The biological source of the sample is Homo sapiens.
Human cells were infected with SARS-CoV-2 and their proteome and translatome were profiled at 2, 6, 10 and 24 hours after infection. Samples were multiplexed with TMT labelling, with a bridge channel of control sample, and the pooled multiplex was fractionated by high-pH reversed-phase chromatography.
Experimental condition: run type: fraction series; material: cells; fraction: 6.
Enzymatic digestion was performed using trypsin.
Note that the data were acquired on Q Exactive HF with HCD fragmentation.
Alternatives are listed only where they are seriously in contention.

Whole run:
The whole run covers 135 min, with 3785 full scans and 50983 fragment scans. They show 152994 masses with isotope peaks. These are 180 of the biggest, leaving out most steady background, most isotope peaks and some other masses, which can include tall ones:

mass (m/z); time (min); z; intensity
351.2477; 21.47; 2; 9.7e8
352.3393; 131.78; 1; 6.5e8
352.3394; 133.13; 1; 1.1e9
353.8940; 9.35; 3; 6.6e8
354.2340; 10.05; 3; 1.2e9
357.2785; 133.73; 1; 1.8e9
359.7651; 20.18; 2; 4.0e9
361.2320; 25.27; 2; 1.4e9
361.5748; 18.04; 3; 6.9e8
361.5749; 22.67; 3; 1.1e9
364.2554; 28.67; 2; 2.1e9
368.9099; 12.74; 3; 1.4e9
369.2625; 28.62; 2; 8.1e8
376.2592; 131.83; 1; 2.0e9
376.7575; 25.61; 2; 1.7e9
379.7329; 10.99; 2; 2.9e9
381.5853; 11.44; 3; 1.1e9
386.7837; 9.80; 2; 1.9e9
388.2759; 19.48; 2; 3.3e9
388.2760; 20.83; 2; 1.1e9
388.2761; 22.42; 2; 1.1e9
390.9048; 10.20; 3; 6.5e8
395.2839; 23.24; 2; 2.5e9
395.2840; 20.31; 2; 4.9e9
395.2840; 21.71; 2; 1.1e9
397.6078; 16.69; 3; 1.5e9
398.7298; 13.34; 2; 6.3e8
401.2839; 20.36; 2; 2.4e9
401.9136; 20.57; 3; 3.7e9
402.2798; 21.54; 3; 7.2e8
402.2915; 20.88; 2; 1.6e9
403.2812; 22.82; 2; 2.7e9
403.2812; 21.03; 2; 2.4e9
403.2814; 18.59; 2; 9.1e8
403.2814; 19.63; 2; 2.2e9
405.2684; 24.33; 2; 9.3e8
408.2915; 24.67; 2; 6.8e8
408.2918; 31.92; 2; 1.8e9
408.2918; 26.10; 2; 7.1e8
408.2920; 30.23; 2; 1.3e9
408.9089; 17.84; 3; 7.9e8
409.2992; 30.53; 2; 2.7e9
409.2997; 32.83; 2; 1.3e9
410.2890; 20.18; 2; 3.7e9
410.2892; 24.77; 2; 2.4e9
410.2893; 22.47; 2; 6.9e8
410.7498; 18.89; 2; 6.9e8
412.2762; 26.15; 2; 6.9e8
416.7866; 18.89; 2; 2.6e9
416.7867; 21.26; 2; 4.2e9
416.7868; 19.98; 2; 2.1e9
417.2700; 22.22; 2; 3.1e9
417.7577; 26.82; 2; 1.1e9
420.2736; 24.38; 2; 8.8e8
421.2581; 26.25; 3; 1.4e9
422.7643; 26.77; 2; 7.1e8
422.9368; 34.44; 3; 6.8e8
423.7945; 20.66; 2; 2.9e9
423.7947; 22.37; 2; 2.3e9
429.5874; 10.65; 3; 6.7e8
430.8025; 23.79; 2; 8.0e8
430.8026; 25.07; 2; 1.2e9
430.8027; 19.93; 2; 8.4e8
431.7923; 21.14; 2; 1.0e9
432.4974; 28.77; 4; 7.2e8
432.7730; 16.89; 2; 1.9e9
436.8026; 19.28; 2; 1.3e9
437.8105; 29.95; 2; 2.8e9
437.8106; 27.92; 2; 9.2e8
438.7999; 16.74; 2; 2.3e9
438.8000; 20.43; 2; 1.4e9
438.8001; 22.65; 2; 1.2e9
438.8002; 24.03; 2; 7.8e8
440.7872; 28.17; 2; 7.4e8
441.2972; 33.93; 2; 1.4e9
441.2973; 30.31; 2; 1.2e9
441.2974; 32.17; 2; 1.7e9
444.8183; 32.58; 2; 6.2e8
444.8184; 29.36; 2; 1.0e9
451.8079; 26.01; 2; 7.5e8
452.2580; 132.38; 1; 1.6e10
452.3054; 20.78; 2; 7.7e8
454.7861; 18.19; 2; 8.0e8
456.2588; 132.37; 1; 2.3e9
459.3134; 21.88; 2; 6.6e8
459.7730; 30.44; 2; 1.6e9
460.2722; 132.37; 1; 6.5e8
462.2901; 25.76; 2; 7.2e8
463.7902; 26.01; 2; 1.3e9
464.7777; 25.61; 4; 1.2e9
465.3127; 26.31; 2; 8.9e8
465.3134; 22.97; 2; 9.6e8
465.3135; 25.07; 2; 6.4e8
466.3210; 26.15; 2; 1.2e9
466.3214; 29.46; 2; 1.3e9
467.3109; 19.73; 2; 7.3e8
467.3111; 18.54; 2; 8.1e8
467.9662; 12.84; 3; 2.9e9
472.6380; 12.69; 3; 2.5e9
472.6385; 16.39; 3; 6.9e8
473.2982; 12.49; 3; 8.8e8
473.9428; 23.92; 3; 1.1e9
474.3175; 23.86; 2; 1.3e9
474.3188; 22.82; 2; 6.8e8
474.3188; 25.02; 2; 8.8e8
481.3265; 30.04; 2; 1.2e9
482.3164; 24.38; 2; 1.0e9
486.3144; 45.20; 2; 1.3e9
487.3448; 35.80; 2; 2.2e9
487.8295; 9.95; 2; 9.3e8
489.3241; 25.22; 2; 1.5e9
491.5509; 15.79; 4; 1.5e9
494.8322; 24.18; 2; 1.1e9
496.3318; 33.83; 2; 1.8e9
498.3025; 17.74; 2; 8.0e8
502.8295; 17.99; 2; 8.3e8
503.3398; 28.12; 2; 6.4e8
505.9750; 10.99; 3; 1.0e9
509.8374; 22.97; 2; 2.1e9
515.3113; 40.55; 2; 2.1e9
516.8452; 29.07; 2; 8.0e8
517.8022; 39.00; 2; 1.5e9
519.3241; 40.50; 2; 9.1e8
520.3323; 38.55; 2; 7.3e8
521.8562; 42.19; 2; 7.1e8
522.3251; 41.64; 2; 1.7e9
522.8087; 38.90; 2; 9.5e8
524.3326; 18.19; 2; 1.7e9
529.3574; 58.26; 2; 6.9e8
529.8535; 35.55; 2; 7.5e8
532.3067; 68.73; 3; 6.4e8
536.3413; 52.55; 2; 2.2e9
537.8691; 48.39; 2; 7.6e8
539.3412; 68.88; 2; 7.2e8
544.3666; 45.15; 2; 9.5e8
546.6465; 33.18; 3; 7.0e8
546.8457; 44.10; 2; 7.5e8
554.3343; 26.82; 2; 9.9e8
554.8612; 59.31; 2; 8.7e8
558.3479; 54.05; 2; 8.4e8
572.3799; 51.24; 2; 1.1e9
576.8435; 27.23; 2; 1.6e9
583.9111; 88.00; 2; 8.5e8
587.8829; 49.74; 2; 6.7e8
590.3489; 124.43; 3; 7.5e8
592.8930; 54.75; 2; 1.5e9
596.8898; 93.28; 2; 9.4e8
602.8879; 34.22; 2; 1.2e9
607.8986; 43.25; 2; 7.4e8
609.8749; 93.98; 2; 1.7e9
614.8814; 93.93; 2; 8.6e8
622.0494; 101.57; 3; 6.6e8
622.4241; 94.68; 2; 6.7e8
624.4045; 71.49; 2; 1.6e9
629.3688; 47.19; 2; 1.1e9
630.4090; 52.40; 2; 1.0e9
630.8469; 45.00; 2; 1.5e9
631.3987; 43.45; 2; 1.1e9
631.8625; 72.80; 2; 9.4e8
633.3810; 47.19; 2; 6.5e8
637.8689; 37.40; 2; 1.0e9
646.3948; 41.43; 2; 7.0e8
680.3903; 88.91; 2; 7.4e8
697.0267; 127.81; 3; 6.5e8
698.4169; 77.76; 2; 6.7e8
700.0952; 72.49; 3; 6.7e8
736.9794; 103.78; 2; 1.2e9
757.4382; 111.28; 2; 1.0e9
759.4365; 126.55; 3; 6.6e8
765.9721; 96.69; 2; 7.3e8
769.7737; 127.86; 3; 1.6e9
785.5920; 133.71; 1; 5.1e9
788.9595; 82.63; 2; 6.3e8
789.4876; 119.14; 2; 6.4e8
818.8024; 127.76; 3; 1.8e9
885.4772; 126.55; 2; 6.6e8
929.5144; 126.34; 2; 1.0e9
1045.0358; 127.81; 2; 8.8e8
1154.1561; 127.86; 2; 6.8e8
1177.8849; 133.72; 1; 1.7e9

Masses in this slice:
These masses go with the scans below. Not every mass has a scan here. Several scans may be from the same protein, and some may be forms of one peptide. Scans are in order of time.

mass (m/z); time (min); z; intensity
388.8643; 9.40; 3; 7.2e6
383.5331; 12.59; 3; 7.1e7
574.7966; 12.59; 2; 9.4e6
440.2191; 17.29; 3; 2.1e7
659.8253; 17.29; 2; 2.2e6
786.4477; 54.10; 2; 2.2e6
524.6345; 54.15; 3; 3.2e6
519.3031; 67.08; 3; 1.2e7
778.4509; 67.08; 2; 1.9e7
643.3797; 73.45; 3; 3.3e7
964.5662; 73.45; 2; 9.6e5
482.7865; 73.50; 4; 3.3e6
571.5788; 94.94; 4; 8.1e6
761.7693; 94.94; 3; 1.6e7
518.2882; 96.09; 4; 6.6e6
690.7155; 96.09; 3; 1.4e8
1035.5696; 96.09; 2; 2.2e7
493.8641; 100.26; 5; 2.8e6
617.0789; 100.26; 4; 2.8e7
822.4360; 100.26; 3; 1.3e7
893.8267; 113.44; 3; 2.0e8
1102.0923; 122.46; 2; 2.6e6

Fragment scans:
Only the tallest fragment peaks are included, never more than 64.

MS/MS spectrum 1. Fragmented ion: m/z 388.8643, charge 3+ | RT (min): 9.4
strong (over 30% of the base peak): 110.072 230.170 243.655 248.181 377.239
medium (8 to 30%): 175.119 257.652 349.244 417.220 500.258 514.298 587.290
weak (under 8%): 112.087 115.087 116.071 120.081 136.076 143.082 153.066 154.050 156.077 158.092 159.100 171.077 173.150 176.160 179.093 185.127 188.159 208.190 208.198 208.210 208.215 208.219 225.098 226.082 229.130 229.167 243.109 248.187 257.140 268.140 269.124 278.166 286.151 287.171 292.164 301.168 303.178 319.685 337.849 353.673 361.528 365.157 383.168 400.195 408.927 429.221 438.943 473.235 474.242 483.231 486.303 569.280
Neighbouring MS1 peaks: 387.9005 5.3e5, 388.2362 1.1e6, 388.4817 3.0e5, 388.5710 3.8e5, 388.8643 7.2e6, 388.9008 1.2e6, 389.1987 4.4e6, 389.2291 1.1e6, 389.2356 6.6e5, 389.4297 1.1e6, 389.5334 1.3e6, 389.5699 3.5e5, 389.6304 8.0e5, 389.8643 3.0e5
Marked peaks:
| m/z | ion |
|---|---|
| 110.07 | imm H |
| 230.17 | cleaved tag |
| 377.24 | b1 |
| 349.24 | a1 |
| 175.12 | y1 |
| 587.29 | y5-CH4SO |
| 257.65 | b2^2 |
| 417.22 | y3 |
| 500.26 | y4-CH4SO |
| 514.30 | b2 |
| 400.20 | y3-NH3 |
| 301.17 | b3^2 |
| 486.30 | a2 |
| 303.18 | y2 |
| 112.09 | imm R-NH3 |
| 286.15 | y2-NH3 |
| 158.09 | y1-NH3 |
| 292.16 | b3-H2O^2 |
| 120.08 | imm F |
| 243.11 | int NQ |
| 225.10 | int HS |
What it could be:
- [+229.1629]-FHSM[+15.9949]NQR (firm, 99%)
Protein: Epidermal growth factor receptor kinase substrate 8-like protein 2 (EPS8L2, Q9H6S3)

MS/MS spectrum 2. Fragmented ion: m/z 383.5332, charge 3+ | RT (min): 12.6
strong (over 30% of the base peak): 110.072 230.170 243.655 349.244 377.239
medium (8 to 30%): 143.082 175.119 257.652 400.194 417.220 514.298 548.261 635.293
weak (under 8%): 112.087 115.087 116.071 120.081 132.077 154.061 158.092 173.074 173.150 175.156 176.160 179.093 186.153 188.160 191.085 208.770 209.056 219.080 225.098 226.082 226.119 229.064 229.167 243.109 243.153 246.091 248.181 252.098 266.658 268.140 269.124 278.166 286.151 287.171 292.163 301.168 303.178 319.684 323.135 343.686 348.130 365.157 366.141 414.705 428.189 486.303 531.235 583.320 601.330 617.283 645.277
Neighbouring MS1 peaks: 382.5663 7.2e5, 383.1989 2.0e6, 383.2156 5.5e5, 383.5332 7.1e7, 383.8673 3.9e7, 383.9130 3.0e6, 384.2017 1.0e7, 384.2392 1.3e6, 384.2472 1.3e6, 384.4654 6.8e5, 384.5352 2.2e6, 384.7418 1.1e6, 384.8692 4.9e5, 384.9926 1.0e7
Against scan 1, the neutral mass is about 15.99 Da lighter. Recurring here: scan 1's b1, b2, b2^2, b3^2, y1, y2 and y3.
Marked peaks:
| m/z | ion |
|---|---|
| 110.07 | imm H |
| 230.17 | cleaved tag |
| 377.24 | b1 |
| 349.24 | a1 |
| 175.12 | y1 |
| 417.22 | y3 |
| 635.29 | y5 |
| 257.65 | b2^2 |
| 514.30 | b2 |
| 548.26 | y4 |
| 400.19 | y3-NH3 |
| 486.30 | a2 |
| 303.18 | y2 |
| 286.15 | y2-NH3 |
| 120.08 | imm F |
| 158.09 | y1-NH3 |
| 301.17 | b3^2 |
| 191.09 | int SM-CO |
| 112.09 | imm R-NH3 |
| 243.11 | int NQ |
| 292.16 | b3-H2O^2 |
| 601.33 | b3 |
| 225.10 | int HS |
| 219.08 | int SM |
| 246.09 | int MN |
| 414.71 | b5-H2O^2 |
| 531.24 | y4-NH3 |
| 583.32 | b3-H2O |
| 617.28 | y5-H2O |
What it could be:
- [+229.1629]-FHSMNQR (firm, 99%)
Protein: Epidermal growth factor receptor kinase substrate 8-like protein 2 (EPS8L2, Q9H6S3)

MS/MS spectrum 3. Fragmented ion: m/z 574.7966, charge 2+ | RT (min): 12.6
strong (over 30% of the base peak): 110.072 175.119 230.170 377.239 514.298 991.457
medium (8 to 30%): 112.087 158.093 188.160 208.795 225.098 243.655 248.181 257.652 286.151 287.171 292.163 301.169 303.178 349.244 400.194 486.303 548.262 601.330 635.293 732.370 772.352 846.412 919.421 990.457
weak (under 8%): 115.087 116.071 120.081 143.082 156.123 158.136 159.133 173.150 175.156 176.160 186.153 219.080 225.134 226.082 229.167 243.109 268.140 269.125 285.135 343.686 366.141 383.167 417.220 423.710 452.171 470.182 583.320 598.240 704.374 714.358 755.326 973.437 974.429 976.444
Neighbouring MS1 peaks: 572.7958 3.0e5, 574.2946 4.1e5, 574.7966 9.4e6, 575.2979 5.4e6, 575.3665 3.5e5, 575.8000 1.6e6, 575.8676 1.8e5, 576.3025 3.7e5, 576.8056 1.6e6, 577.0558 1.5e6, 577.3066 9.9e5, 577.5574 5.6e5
Same neutral mass as scan 2, in a different charge state and at about the same time. The peaks in common include that scan's b1, b2, b3, y1, y2, y3, y4 and y5.
Marked peaks:
| m/z | ion |
|---|---|
| 230.17 | cleaved tag |
| 110.07 | imm H |
| 175.12 | y1 |
| 377.24 | b1 |
| 514.30 | b2 |
| 772.35 | y6 |
| 635.29 | y5 |
| 601.33 | b3 |
| 349.24 | a1 |
| 225.10 | int HS |
| 486.30 | a2 |
| 846.41 | b5 |
| 303.18 | y2 |
| 400.19 | y3-NH3 |
| 158.09 | y1-NH3 |
| 112.09 | imm R-NH3 |
| 286.15 | y2-NH3 |
| 548.26 | y4 |
| 732.37 | b4 |
| 583.32 | b3-H2O |
| 755.33 | y6-NH3 |
| 120.08 | imm F |
| 243.11 | int NQ |
| 470.18 | int HSMN |
| 219.08 | int SM |
| 423.71 | b5^2 |
| 417.22 | y3 |
| 704.37 | a4 |
| 714.36 | b4-H2O |
What it could be:
- [+229.1629]-FHSMNQR (firm, 99%)
Protein: Epidermal growth factor receptor kinase substrate 8-like protein 2 (EPS8L2, Q9H6S3)

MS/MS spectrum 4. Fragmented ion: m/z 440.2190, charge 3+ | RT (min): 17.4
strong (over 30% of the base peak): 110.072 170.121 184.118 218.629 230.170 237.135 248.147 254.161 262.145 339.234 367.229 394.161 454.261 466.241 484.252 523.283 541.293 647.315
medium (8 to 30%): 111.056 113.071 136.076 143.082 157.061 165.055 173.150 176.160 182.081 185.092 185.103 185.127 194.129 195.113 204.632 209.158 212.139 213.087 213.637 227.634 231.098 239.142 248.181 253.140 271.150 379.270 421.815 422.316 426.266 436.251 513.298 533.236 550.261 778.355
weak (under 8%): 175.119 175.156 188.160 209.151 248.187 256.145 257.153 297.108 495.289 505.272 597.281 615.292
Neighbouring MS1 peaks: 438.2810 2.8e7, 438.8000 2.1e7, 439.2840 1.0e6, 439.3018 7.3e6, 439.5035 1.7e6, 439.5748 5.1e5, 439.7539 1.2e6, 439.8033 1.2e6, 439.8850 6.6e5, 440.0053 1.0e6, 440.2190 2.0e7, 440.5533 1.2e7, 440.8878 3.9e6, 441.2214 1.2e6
Marked peaks:
| m/z | ion |
|---|---|
| 647.32 | y5 |
| 367.23 | b1 |
| 230.17 | cleaved tag |
| 254.16 | int PR |
| 184.12 | b1^2 |
| 110.07 | imm H |
| 466.24 | int PRPD |
| 262.15 | b3-H2O^2 |
| 541.29 | b3 |
| 523.28 | b3-H2O |
| 339.23 | a1 |
| 218.63 | b2-H2O^2 |
| 394.16 | y3 |
| 454.26 | b2 |
| 227.63 | b2^2 |
| 136.08 | imm Y |
| 213.09 | int PD |
| 513.30 | a3 |
| 436.25 | b2-H2O |
| 778.36 | y6 |
| 533.24 | y4-NH3 |
| 271.15 | b3^2 |
| 182.08 | y1 |
| 185.09 | int PD-CO |
| 426.27 | a2 |
| 550.26 | y4 |
| 297.11 | y2 |
What it could be:
- [+229.1629]-HSSMPRPDY (firm, 99%)
Protein: Mucin-13 (MUC13, Q9H3R2)

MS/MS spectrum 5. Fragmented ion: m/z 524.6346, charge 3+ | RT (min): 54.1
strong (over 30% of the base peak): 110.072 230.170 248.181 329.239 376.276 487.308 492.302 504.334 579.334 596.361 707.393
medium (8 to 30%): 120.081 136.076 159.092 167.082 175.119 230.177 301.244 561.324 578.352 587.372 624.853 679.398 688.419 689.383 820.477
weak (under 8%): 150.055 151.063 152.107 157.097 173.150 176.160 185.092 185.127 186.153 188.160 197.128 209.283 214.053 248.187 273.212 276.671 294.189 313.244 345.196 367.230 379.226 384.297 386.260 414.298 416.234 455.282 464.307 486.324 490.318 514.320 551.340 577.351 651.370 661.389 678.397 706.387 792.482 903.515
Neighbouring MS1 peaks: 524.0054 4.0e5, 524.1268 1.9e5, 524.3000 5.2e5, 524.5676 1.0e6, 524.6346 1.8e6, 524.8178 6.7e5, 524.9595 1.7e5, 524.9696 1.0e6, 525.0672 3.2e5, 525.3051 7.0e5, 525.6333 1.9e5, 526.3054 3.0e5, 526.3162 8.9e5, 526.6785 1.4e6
Marked peaks:
| m/z | ion |
|---|---|
| 230.17 | cleaved tag |
| 376.28 | y1 |
| 707.39 | b4 |
| 504.33 | y2 |
| 492.30 | b2 |
| 329.24 | b1 |
| 579.33 | b3 |
| 487.31 | y2-NH3 |
| 587.37 | y3-CH4SO |
| 679.40 | a4 |
| 561.32 | b3-H2O |
| 301.24 | a1 |
| 688.42 | y4-CH4SO |
| 136.08 | imm Y |
| 689.38 | b4-H2O |
| 820.48 | b5 |
| 551.34 | a3 |
| 651.37 | y3 |
| 486.32 | y2-H2O |
| 464.31 | a2 |
| 903.52 | b6-H2O |
| 792.48 | a5 |
What it could be:
- [+229.1629]-VYSQLTM[+15.9949]QK[+229.1629] (firm, 99%)
Protein: Epidermal growth factor receptor kinase substrate 8-like protein 2 (EPS8L2, Q9H6S3)

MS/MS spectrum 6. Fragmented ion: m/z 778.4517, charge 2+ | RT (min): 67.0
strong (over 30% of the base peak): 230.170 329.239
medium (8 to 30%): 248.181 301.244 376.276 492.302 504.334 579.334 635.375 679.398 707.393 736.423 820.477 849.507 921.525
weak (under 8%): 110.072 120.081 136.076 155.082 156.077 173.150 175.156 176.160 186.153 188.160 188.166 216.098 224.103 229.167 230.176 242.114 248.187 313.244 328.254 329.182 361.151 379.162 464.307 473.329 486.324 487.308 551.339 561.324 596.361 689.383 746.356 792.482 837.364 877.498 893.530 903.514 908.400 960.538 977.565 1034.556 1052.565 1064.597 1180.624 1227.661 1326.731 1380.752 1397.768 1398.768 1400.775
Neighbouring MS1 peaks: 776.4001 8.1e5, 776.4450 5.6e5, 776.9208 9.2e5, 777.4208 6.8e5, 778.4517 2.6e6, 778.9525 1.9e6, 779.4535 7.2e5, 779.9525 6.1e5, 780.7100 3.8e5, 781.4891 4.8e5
Relative to scan 5, the neutral mass is about 15.99 Da lighter. The peaks in common include that scan's b1, b2, b3, b4, b5, y1 and y2. Shifted by that mass: that scan's y3 to 635.38.
Marked peaks:
| m/z | ion |
|---|---|
| 230.17 | cleaved tag |
| 329.24 | b1 |
| 301.24 | a1 |
| 376.28 | y1 |
| 707.39 | b4 |
| 492.30 | b2 |
| 736.42 | y4 |
| 635.38 | y3 |
| 820.48 | b5 |
| 921.53 | b6 |
| 504.33 | y2 |
| 579.33 | b3 |
| 849.51 | y5 |
| 679.40 | a4 |
| 1064.60 | y7 |
| 1227.66 | y8 |
| 689.38 | b4-H2O |
| 464.31 | a2 |
| 903.51 | b6-H2O |
| 136.08 | imm Y |
| 551.34 | a3 |
| 792.48 | a5 |
| 487.31 | y2-NH3 |
| 1180.62 | b8 |
| 977.57 | y6 |
| 216.10 | int SQ |
| 561.32 | b3-H2O |
| 1052.57 | b7 |
| 960.54 | y6-NH3 |
| 1034.56 | b7-H2O |
| 329.18 | int SQL |
| 379.16 | int YSQ |
| 486.32 | y2-H2O |
| 893.53 | a6 |
| 361.15 | int YSQ-H2O |
What it could be:
- [+229.1629]-VYSQLTMQK[+229.1629] (firm, 99%)
Protein: Epidermal growth factor receptor kinase substrate 8-like protein 2 (EPS8L2, Q9H6S3)

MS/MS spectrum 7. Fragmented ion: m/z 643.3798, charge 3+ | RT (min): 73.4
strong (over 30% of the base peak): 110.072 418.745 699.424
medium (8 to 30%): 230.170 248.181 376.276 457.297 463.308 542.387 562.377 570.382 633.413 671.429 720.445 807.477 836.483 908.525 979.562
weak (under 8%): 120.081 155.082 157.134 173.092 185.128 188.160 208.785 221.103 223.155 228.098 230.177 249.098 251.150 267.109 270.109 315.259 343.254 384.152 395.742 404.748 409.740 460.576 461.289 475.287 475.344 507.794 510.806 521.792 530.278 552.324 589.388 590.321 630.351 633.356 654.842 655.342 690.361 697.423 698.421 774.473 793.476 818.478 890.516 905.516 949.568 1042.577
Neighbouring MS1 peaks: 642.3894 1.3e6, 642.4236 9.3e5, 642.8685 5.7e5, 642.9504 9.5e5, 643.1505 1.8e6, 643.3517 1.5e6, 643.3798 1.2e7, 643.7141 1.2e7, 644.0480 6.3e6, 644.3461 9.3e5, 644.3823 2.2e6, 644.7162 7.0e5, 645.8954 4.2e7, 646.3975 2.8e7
Marked peaks:
| m/z | ion |
|---|---|
| 699.42 | b4 |
| 110.07 | imm H |
| 418.75 | b5^2 |
| 463.31 | y2 |
| 230.17 | cleaved tag |
| 376.28 | y1 |
| 570.38 | b3 |
| 457.30 | b2 |
| 836.48 | b5 |
| 671.43 | a4 |
| 562.38 | y3 |
| 633.41 | y4 |
| 908.53 | y7 |
| 979.56 | y8 |
| 720.45 | y5 |
| 807.48 | y6 |
| 542.39 | a3 |
| 343.25 | b1 |
| 475.29 | b6^2 |
| 267.11 | int EH |
| 510.81 | b7^2 |
| 249.10 | int EH-H2O |
| 223.16 | y2-H2O^2 |
| 552.32 | b8-H2O^2 |
| 818.48 | b5-H2O |
| 173.09 | int AT |
| 185.13 | int IA |
| 409.74 | b5-H2O^2 |
| 155.08 | int AT-H2O |
| 251.15 | int HI |
| 315.26 | a1 |
| 949.57 | b6 |
| 157.13 | int IA-CO |
| 890.52 | y7-H2O |
What it could be:
- [+229.1629]-LNLEHIATSSAVSK[+229.1629] (firm, 99%)
Protein: Vacuolar protein sorting-associated protein 35 (VPS35, Q96QK1)

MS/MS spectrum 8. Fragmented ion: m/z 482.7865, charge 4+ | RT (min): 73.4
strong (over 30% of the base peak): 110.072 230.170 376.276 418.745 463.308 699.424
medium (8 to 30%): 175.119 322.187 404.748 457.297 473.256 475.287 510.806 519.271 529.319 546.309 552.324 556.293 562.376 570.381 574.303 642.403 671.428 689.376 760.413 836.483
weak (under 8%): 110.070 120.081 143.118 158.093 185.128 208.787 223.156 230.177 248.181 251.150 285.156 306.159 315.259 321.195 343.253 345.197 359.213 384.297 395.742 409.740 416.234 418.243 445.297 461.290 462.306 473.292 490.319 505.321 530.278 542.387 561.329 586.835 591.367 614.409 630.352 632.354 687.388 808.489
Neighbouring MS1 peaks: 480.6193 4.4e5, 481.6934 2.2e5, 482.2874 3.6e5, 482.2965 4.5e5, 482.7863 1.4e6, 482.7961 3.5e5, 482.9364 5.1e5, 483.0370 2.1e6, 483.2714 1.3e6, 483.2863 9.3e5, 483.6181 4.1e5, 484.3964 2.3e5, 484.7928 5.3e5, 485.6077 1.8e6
The same neutral mass as scan 7, in a different charge state and at about the same time. Recurring here: that scan's b4, b5, b5^2, b6^2, b7^2, y1, y2 and y3.
Marked peaks:
| m/z | ion |
|---|---|
| 418.75 | b5^2 |
| 463.31 | y2 |
| 699.42 | b4 |
| 110.07 | imm H |
| 376.28 | y1 |
| 230.17 | cleaved tag |
| 836.48 | b5 |
| 475.29 | b6^2 |
| 510.81 | b7^2 |
| 457.30 | b2 |
| 552.32 | b8-H2O^2 |
| 570.38 | b3 |
| 322.19 | int HIA |
| 671.43 | a4 |
| 562.38 | y3 |
| 343.25 | b1 |
| 808.49 | a5 |
| 409.74 | b5-H2O^2 |
| 542.39 | a3 |
| 223.16 | int HI-CO |
| 561.33 | b8^2 |
| 315.26 | a1 |
| 251.15 | int HI |
| 185.13 | int IA |
| 445.30 | y2-H2O |
What it could be:
- [+229.1629]-LNLEHIATSSAVSK[+229.1629] (firm, 99%)
Protein: Vacuolar protein sorting-associated protein 35 (VPS35, Q96QK1)

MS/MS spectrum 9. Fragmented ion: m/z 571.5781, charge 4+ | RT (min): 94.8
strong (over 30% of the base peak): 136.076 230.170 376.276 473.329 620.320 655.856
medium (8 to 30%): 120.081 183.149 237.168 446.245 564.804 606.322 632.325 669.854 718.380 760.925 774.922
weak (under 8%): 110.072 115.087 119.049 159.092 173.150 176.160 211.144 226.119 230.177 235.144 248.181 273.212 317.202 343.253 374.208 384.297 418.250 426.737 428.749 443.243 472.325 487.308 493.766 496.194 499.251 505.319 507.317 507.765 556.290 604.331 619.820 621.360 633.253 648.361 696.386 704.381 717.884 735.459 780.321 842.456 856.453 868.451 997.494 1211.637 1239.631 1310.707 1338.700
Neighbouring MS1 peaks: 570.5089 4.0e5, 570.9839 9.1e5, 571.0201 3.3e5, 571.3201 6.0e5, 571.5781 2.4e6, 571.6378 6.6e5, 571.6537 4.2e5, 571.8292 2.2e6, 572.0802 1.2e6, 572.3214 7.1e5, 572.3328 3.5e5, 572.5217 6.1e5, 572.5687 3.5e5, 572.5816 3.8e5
Marked peaks:
| m/z | ion |
|---|---|
| 473.33 | y2 |
| 136.08 | imm Y |
| 620.32 | b8^2 |
| 376.28 | y1 |
| 230.17 | cleaved tag |
| 669.85 | b9^2 |
| 718.38 | b10^2 |
| 237.17 | y2^2 |
| 774.92 | b11^2 |
| 183.15 | int PL-CO |
| 446.25 | b2 |
| 632.33 | b3 |
| 211.14 | int PL |
| 1310.71 | a9 |
| 997.49 | b6-NH3 |
| 159.09 | imm W |
| 507.77 | b6^2 |
| 1239.63 | b8 |
| 1338.70 | b9 |
| 226.12 | int PQ |
| 556.29 | b7^2 |
| 317.20 | b1 |
| 604.33 | a3 |
| 443.24 | b5^2 |
| 418.25 | a2 |
| 374.21 | int PLY |
| 735.46 | y4 |
| 856.45 | b12^2 |
| 868.45 | b5-NH3 |
| 1211.64 | a8 |
| 499.25 | b6-NH3^2 |
What it could be:
- [+229.1629]-SEWPREPQVPLYVPK[+229.1629] (firm, 99%)
Protein: Epidermal growth factor receptor kinase substrate 8-like protein 2 (EPS8L2, Q9H6S3)

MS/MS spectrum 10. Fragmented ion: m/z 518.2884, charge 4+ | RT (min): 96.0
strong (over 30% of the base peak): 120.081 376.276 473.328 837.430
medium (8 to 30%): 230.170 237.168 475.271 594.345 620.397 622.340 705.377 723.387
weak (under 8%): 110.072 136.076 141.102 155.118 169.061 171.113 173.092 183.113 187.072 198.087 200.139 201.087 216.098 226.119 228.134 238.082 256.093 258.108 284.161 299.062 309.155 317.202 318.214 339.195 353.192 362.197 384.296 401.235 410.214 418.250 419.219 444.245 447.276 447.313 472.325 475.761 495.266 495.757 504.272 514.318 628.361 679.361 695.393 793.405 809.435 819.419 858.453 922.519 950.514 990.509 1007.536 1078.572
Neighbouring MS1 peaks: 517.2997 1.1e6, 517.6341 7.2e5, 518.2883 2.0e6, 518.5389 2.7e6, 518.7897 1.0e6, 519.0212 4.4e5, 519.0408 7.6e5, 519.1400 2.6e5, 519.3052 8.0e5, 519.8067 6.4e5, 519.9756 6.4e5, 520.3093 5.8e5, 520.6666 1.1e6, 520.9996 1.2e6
Marked peaks:
| m/z | ion |
|---|---|
| 120.08 | imm F |
| 473.33 | y2 |
| 376.28 | y1 |
| 837.43 | b6 |
| 230.17 | cleaved tag |
| 622.34 | b4 |
| 237.17 | y2^2 |
| 475.27 | b3 |
| 723.39 | b5 |
| 594.35 | a4 |
| 705.38 | b5-H2O |
| 620.40 | y3 |
| 169.06 | int EG-H2O |
| 1007.54 | b8 |
| 418.25 | b2 |
| 950.51 | b7 |
| 317.20 | b1 |
| 201.09 | int AE |
| 258.11 | int GAE |
| 809.44 | a6 |
| 990.51 | b8-NH3 |
| 216.10 | int TN |
| 819.42 | b6-H2O |
| 695.39 | a5 |
| 198.09 | int TN-H2O |
| 173.09 | int AE-CO |
| 228.13 | int NL |
| 1078.57 | b9 |
| 187.07 | int EG |
| 171.11 | int LG |
| 922.52 | a7 |
| 447.28 | a3 |
| 200.14 | int NL-CO |
What it could be:
- [+229.1629]-STGFTNLGAEGSVFPK[+229.1629] (firm, 99%)
Protein: Mucin-13 (MUC13, Q9H3R2)

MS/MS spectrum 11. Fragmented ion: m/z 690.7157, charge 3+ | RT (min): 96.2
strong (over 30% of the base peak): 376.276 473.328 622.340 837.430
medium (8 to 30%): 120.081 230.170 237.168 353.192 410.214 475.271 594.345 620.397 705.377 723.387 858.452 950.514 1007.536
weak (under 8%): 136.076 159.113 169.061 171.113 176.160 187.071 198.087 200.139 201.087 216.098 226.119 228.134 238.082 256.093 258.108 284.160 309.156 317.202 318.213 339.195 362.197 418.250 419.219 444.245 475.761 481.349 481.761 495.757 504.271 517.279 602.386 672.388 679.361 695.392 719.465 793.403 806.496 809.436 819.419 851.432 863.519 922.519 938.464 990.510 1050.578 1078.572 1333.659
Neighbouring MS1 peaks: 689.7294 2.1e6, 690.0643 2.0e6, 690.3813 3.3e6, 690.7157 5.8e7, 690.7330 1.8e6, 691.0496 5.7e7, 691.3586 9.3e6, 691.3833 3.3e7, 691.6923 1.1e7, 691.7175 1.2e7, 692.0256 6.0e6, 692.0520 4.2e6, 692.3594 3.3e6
Same neutral mass as scan 10, in a different charge state and at about the same time. Recurring here: scan 10's b6, b7, b8, b9, y1, y2, y2^2 and y3.
Marked peaks:
| m/z | ion |
|---|---|
| 473.33 | y2 |
| 837.43 | b6 |
| 376.28 | y1 |
| 622.34 | b4 |
| 620.40 | y3 |
| 230.17 | cleaved tag |
| 120.08 | imm F |
| 475.27 | b3 |
| 723.39 | b5 |
| 1007.54 | b8 |
| 950.51 | b7 |
| 237.17 | y2^2 |
| 594.35 | a4 |
| 705.38 | b5-H2O |
| 809.44 | a6 |
| 169.06 | int EG-H2O |
| 201.09 | int AE |
| 922.52 | a7 |
| 1078.57 | b9 |
| 198.09 | int TN-H2O |
| 819.42 | b6-H2O |
| 317.20 | b1 |
| 863.52 | y6 |
| 216.10 | int TN |
| 418.25 | b2 |
| 719.47 | y4 |
| 602.39 | y3-H2O |
| 228.13 | int NL |
| 990.51 | b8-NH3 |
| 695.39 | a5 |
| 258.11 | int GAE |
| 806.50 | y5 |
| 171.11 | int LG |
| 1333.66 | b12-H2O |
| 200.14 | int NL-CO |
| 187.07 | int EG |
| 1050.58 | a9 |
What it could be:
- [+229.1629]-STGFTNLGAEGSVFPK[+229.1629] (firm, 99%)
Protein: Mucin-13 (MUC13, Q9H3R2)

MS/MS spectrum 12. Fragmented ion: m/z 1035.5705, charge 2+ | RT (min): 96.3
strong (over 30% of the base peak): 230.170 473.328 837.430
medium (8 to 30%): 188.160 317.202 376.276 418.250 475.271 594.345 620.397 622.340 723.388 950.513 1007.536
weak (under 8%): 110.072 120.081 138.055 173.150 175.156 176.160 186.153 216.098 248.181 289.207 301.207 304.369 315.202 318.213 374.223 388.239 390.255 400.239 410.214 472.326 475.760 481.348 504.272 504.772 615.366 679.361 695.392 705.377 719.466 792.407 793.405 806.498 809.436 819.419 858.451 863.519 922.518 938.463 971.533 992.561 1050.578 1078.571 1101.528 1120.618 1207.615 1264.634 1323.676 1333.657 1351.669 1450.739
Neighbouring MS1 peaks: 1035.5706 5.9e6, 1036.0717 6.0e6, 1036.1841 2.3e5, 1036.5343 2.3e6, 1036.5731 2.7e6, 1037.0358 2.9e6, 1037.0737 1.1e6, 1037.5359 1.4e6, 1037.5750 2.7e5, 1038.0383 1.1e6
Same neutral mass as scan 11, in a different charge state and at about the same time. Recurring here: scan 11's b8, b9, y1, y2, y3, y4, y5 and y6.
Marked peaks:
| m/z | ion |
|---|---|
| 473.33 | y2 |
| 230.17 | cleaved tag |
| 837.43 | b6 |
| 376.28 | y1 |
| 622.34 | b4 |
| 594.35 | a4 |
| 620.40 | y3 |
| 475.27 | b3 |
| 317.20 | b1 |
| 1007.54 | b8 |
| 950.51 | b7 |
| 723.39 | b5 |
| 418.25 | b2 |
| 120.08 | imm F |
| 1351.67 | b12 |
| 289.21 | a1 |
| 1207.62 | b10 |
| 922.52 | a7 |
| 1078.57 | b9 |
| 863.52 | y6 |
| 695.39 | a5 |
| 809.44 | a6 |
| 390.26 | a2 |
| 819.42 | b6-H2O |
| 1050.58 | a9 |
| 1120.62 | y9 |
| 1333.66 | b12-H2O |
| 1323.68 | a12 |
| 1450.74 | b13 |
| 705.38 | b5-H2O |
| 1264.63 | b11 |
| 719.47 | y4 |
| 216.10 | int TN |
| 806.50 | y5 |
| 992.56 | y7 |
| 400.24 | b2-H2O |
What it could be:
- [+229.1629]-STGFTNLGAEGSVFPK[+229.1629] (firm, 99%)
Protein: Mucin-13 (MUC13, Q9H3R2)

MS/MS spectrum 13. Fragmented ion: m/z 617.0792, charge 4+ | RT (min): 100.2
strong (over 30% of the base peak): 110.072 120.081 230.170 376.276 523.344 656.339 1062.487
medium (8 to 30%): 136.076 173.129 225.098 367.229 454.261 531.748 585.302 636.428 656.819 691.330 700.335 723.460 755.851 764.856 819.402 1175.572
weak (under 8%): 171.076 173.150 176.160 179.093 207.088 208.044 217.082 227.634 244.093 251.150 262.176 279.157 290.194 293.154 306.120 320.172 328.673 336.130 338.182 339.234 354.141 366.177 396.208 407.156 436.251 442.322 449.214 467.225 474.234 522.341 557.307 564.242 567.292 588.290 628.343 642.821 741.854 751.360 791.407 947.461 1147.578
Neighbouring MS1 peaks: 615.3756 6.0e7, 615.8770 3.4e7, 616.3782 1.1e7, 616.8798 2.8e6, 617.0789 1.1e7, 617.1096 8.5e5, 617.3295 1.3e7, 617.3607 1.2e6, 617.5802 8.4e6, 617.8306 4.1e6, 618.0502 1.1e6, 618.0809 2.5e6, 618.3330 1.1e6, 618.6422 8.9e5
Marked peaks:
| m/z | ion |
|---|---|
| 523.34 | y2 |
| 376.28 | y1 |
| 110.07 | imm H |
| 120.08 | imm F |
| 1062.49 | b7 |
| 230.17 | cleaved tag |
| 656.34 | b4 |
| 531.75 | b7^2 |
| 1175.57 | b8 |
| 136.08 | imm Y |
| 454.26 | b2 |
| 367.23 | b1 |
| 585.30 | b3 |
| 691.33 | b10-H2O^2 |
| 755.85 | b11-H2O^2 |
| 819.40 | b5 |
| 656.82 | b9^2 |
| 700.34 | b10^2 |
| 636.43 | y3 |
| 764.86 | b11^2 |
| 723.46 | y4 |
| 225.10 | int HS |
| 328.67 | b4^2 |
| 251.15 | int LH |
| 947.46 | b6 |
| 293.15 | b3^2 |
| 227.63 | b2^2 |
| 467.23 | b10^3 |
| 436.25 | b2-H2O |
| 354.14 | int HSE |
| 244.09 | int QD |
| 207.09 | int HS-H2O |
| 407.16 | int YQD |
| 1147.58 | a8 |
| 339.23 | a1 |
| 567.29 | b3-H2O |
| 336.13 | int HSE-H2O |
| 791.41 | a5 |
| 628.34 | a4 |
| 262.18 | y2^2 |
| 474.23 | b6^2 |
| 338.18 | int LHS |
| 557.31 | a3 |
| 366.18 | int DLH |
| 217.08 | int SE |
| 320.17 | int LHS-H2O |
| 588.29 | b8^2 |
What it could be:
- [+229.1629]-HSMAYQDLHSEITSLFK[+229.1629] (firm, 99%)
Protein: Mucin-13 (MUC13, Q9H3R2)

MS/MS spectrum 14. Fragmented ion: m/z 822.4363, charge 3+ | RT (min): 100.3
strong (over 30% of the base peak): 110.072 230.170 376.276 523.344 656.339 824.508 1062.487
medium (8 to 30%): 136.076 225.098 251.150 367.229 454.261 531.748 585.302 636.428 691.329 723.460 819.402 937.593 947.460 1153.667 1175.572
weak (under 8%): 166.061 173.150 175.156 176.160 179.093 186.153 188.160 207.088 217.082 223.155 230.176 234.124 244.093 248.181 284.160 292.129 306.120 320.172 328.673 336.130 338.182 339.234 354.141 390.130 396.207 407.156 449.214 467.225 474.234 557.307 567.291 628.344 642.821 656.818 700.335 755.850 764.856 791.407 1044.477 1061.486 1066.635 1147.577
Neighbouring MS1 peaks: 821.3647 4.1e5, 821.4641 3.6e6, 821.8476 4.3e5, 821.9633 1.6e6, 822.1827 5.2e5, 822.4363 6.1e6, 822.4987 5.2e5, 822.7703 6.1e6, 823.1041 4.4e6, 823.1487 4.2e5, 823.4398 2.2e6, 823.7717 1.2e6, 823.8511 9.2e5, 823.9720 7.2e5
The same neutral mass as scan 13, at another charge and at about the same time. Recurring here: scan 13's b8, b9^2, b10^2, b11^2, y1, y2, y3 and y4.
Marked peaks:
| m/z | ion |
|---|---|
| 110.07 | imm H |
| 1062.49 | b7 |
| 230.17 | cleaved tag |
| 656.34 | b4 |
| 523.34 | y2 |
| 376.28 | y1 |
| 824.51 | y5 |
| 531.75 | b7^2 |
| 1175.57 | b8 |
| 819.40 | b5 |
| 723.46 | y4 |
| 585.30 | b3 |
| 367.23 | b1 |
| 136.08 | imm Y |
| 454.26 | b2 |
| 1153.67 | y8 |
| 636.43 | y3 |
| 937.59 | y6 |
| 947.46 | b6 |
| 225.10 | int HS |
| 251.15 | int LH |
| 691.33 | b10-H2O^2 |
| 1066.64 | y7 |
| 244.09 | int QD |
| 328.67 | b4^2 |
| 656.82 | b9^2 |
| 339.23 | a1 |
| 1147.58 | a8 |
| 700.34 | b10^2 |
| 791.41 | a5 |
| 407.16 | int YQD |
| 755.85 | b11-H2O^2 |
| 354.14 | int HSE |
| 207.09 | int HS-H2O |
| 628.34 | a4 |
| 567.29 | b3-H2O |
| 764.86 | b11^2 |
| 223.16 | int LH-CO |
| 557.31 | a3 |
| 474.23 | b6^2 |
| 217.08 | int SE |
| 336.13 | int HSE-H2O |
| 467.23 | int LHSE |
| 320.17 | int LHS-H2O |
| 338.18 | int LHS |
| 292.13 | int YQ |
| 1044.48 | b7-H2O |
What it could be:
- [+229.1629]-HSMAYQDLHSEITSLFK[+229.1629] (firm, 99%)
Protein: Mucin-13 (MUC13, Q9H3R2)

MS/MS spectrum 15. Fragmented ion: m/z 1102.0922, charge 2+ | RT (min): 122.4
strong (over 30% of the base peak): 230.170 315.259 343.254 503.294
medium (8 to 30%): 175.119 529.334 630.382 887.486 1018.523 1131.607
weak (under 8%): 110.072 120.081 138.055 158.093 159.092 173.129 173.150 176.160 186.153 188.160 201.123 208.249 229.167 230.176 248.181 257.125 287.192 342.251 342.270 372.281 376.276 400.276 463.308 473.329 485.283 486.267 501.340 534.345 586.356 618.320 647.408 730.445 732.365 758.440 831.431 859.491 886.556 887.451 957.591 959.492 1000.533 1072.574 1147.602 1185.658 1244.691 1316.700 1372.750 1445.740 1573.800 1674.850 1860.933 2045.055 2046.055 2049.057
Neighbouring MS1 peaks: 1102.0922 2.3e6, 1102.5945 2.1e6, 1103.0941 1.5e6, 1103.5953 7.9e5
Marked peaks:
| m/z | ion |
|---|---|
| 230.17 | cleaved tag |
| 343.25 | b1 |
| 503.29 | y4 |
| 315.26 | a1 |
| 887.49 | b5 |
| 175.12 | y1 |
| 1018.52 | b6 |
| 529.33 | b2 |
| 1131.61 | b7 |
| 630.38 | b3 |
| 1860.93 | y15 |
| 758.44 | b4 |
| 1316.70 | y11 |
| 1072.57 | y9 |
| 485.28 | y4-H2O |
| 1674.85 | y14 |
| 1244.69 | b8 |
| 501.34 | a2 |
| 1185.66 | y10 |
| 831.43 | y7 |
| 158.09 | y1-NH3 |
| 486.27 | y4-NH3 |
| 1445.74 | y12 |
| 959.49 | y8 |
| 859.49 | a5 |
| 732.37 | y6 |
| 159.09 | imm W |
| 173.13 | int SL-CO |
| 618.32 | y5 |
| 1372.75 | b9 |
| 730.45 | a4 |
| 201.12 | int SL |
| 1573.80 | y13 |
What it could be:
- [+229.1629]-IWTQEMLLQVNDQSLR (firm, 99%)
Protein: Epidermal growth factor receptor kinase substrate 8-like protein 2 (EPS8L2, Q9H6S3)

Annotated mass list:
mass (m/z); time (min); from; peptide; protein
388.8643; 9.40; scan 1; [+229.1629]-FHSM[+15.9949]NQR; EPS8L2
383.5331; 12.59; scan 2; [+229.1629]-FHSMNQR; EPS8L2
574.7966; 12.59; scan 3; [+229.1629]-FHSMNQR; EPS8L2
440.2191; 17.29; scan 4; [+229.1629]-HSSMPRPDY; MUC13
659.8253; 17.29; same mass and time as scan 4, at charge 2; [+229.1629]-HSSMPRPDY; MUC13
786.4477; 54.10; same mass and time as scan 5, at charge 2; [+229.1629]-VYSQLTM[+15.9949]QK[+229.1629]; EPS8L2
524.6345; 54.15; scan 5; [+229.1629]-VYSQLTM[+15.9949]QK[+229.1629]; EPS8L2
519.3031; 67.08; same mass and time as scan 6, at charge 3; [+229.1629]-VYSQLTMQK[+229.1629]; EPS8L2
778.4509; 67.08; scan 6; [+229.1629]-VYSQLTMQK[+229.1629]; EPS8L2
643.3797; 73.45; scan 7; [+229.1629]-LNLEHIATSSAVSK[+229.1629]; VPS35
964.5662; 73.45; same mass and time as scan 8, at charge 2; [+229.1629]-LNLEHIATSSAVSK[+229.1629]; VPS35
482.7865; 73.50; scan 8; [+229.1629]-LNLEHIATSSAVSK[+229.1629]; VPS35
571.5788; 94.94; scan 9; [+229.1629]-SEWPREPQVPLYVPK[+229.1629]; EPS8L2
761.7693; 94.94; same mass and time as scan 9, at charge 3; [+229.1629]-SEWPREPQVPLYVPK[+229.1629]; EPS8L2
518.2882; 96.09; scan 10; [+229.1629]-STGFTNLGAEGSVFPK[+229.1629]; MUC13
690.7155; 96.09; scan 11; [+229.1629]-STGFTNLGAEGSVFPK[+229.1629]; MUC13
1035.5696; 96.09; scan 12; [+229.1629]-STGFTNLGAEGSVFPK[+229.1629]; MUC13
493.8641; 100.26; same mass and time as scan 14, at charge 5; [+229.1629]-HSMAYQDLHSEITSLFK[+229.1629]; MUC13
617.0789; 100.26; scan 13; [+229.1629]-HSMAYQDLHSEITSLFK[+229.1629]; MUC13
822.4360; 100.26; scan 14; [+229.1629]-HSMAYQDLHSEITSLFK[+229.1629]; MUC13
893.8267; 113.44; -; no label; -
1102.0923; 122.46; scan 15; [+229.1629]-IWTQEMLLQVNDQSLR; EPS8L2

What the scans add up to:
- Scans 1, 2, 3, 5, 6, 9 and 15: 4 peptides of Epidermal growth factor receptor kinase substrate 8-like protein 2 (EPS8L2, Q9H6S3). These scans cover residues 87-102, 404-418, 677-685 and 704-710 of its 715 residues.
- Scans 4, 10, 11, 12, 13 and 14: 3 peptides of Mucin-13 (MUC13, Q9H3R2). These scans cover residues 234-250, 471-486 and 504-512 of its 512 residues.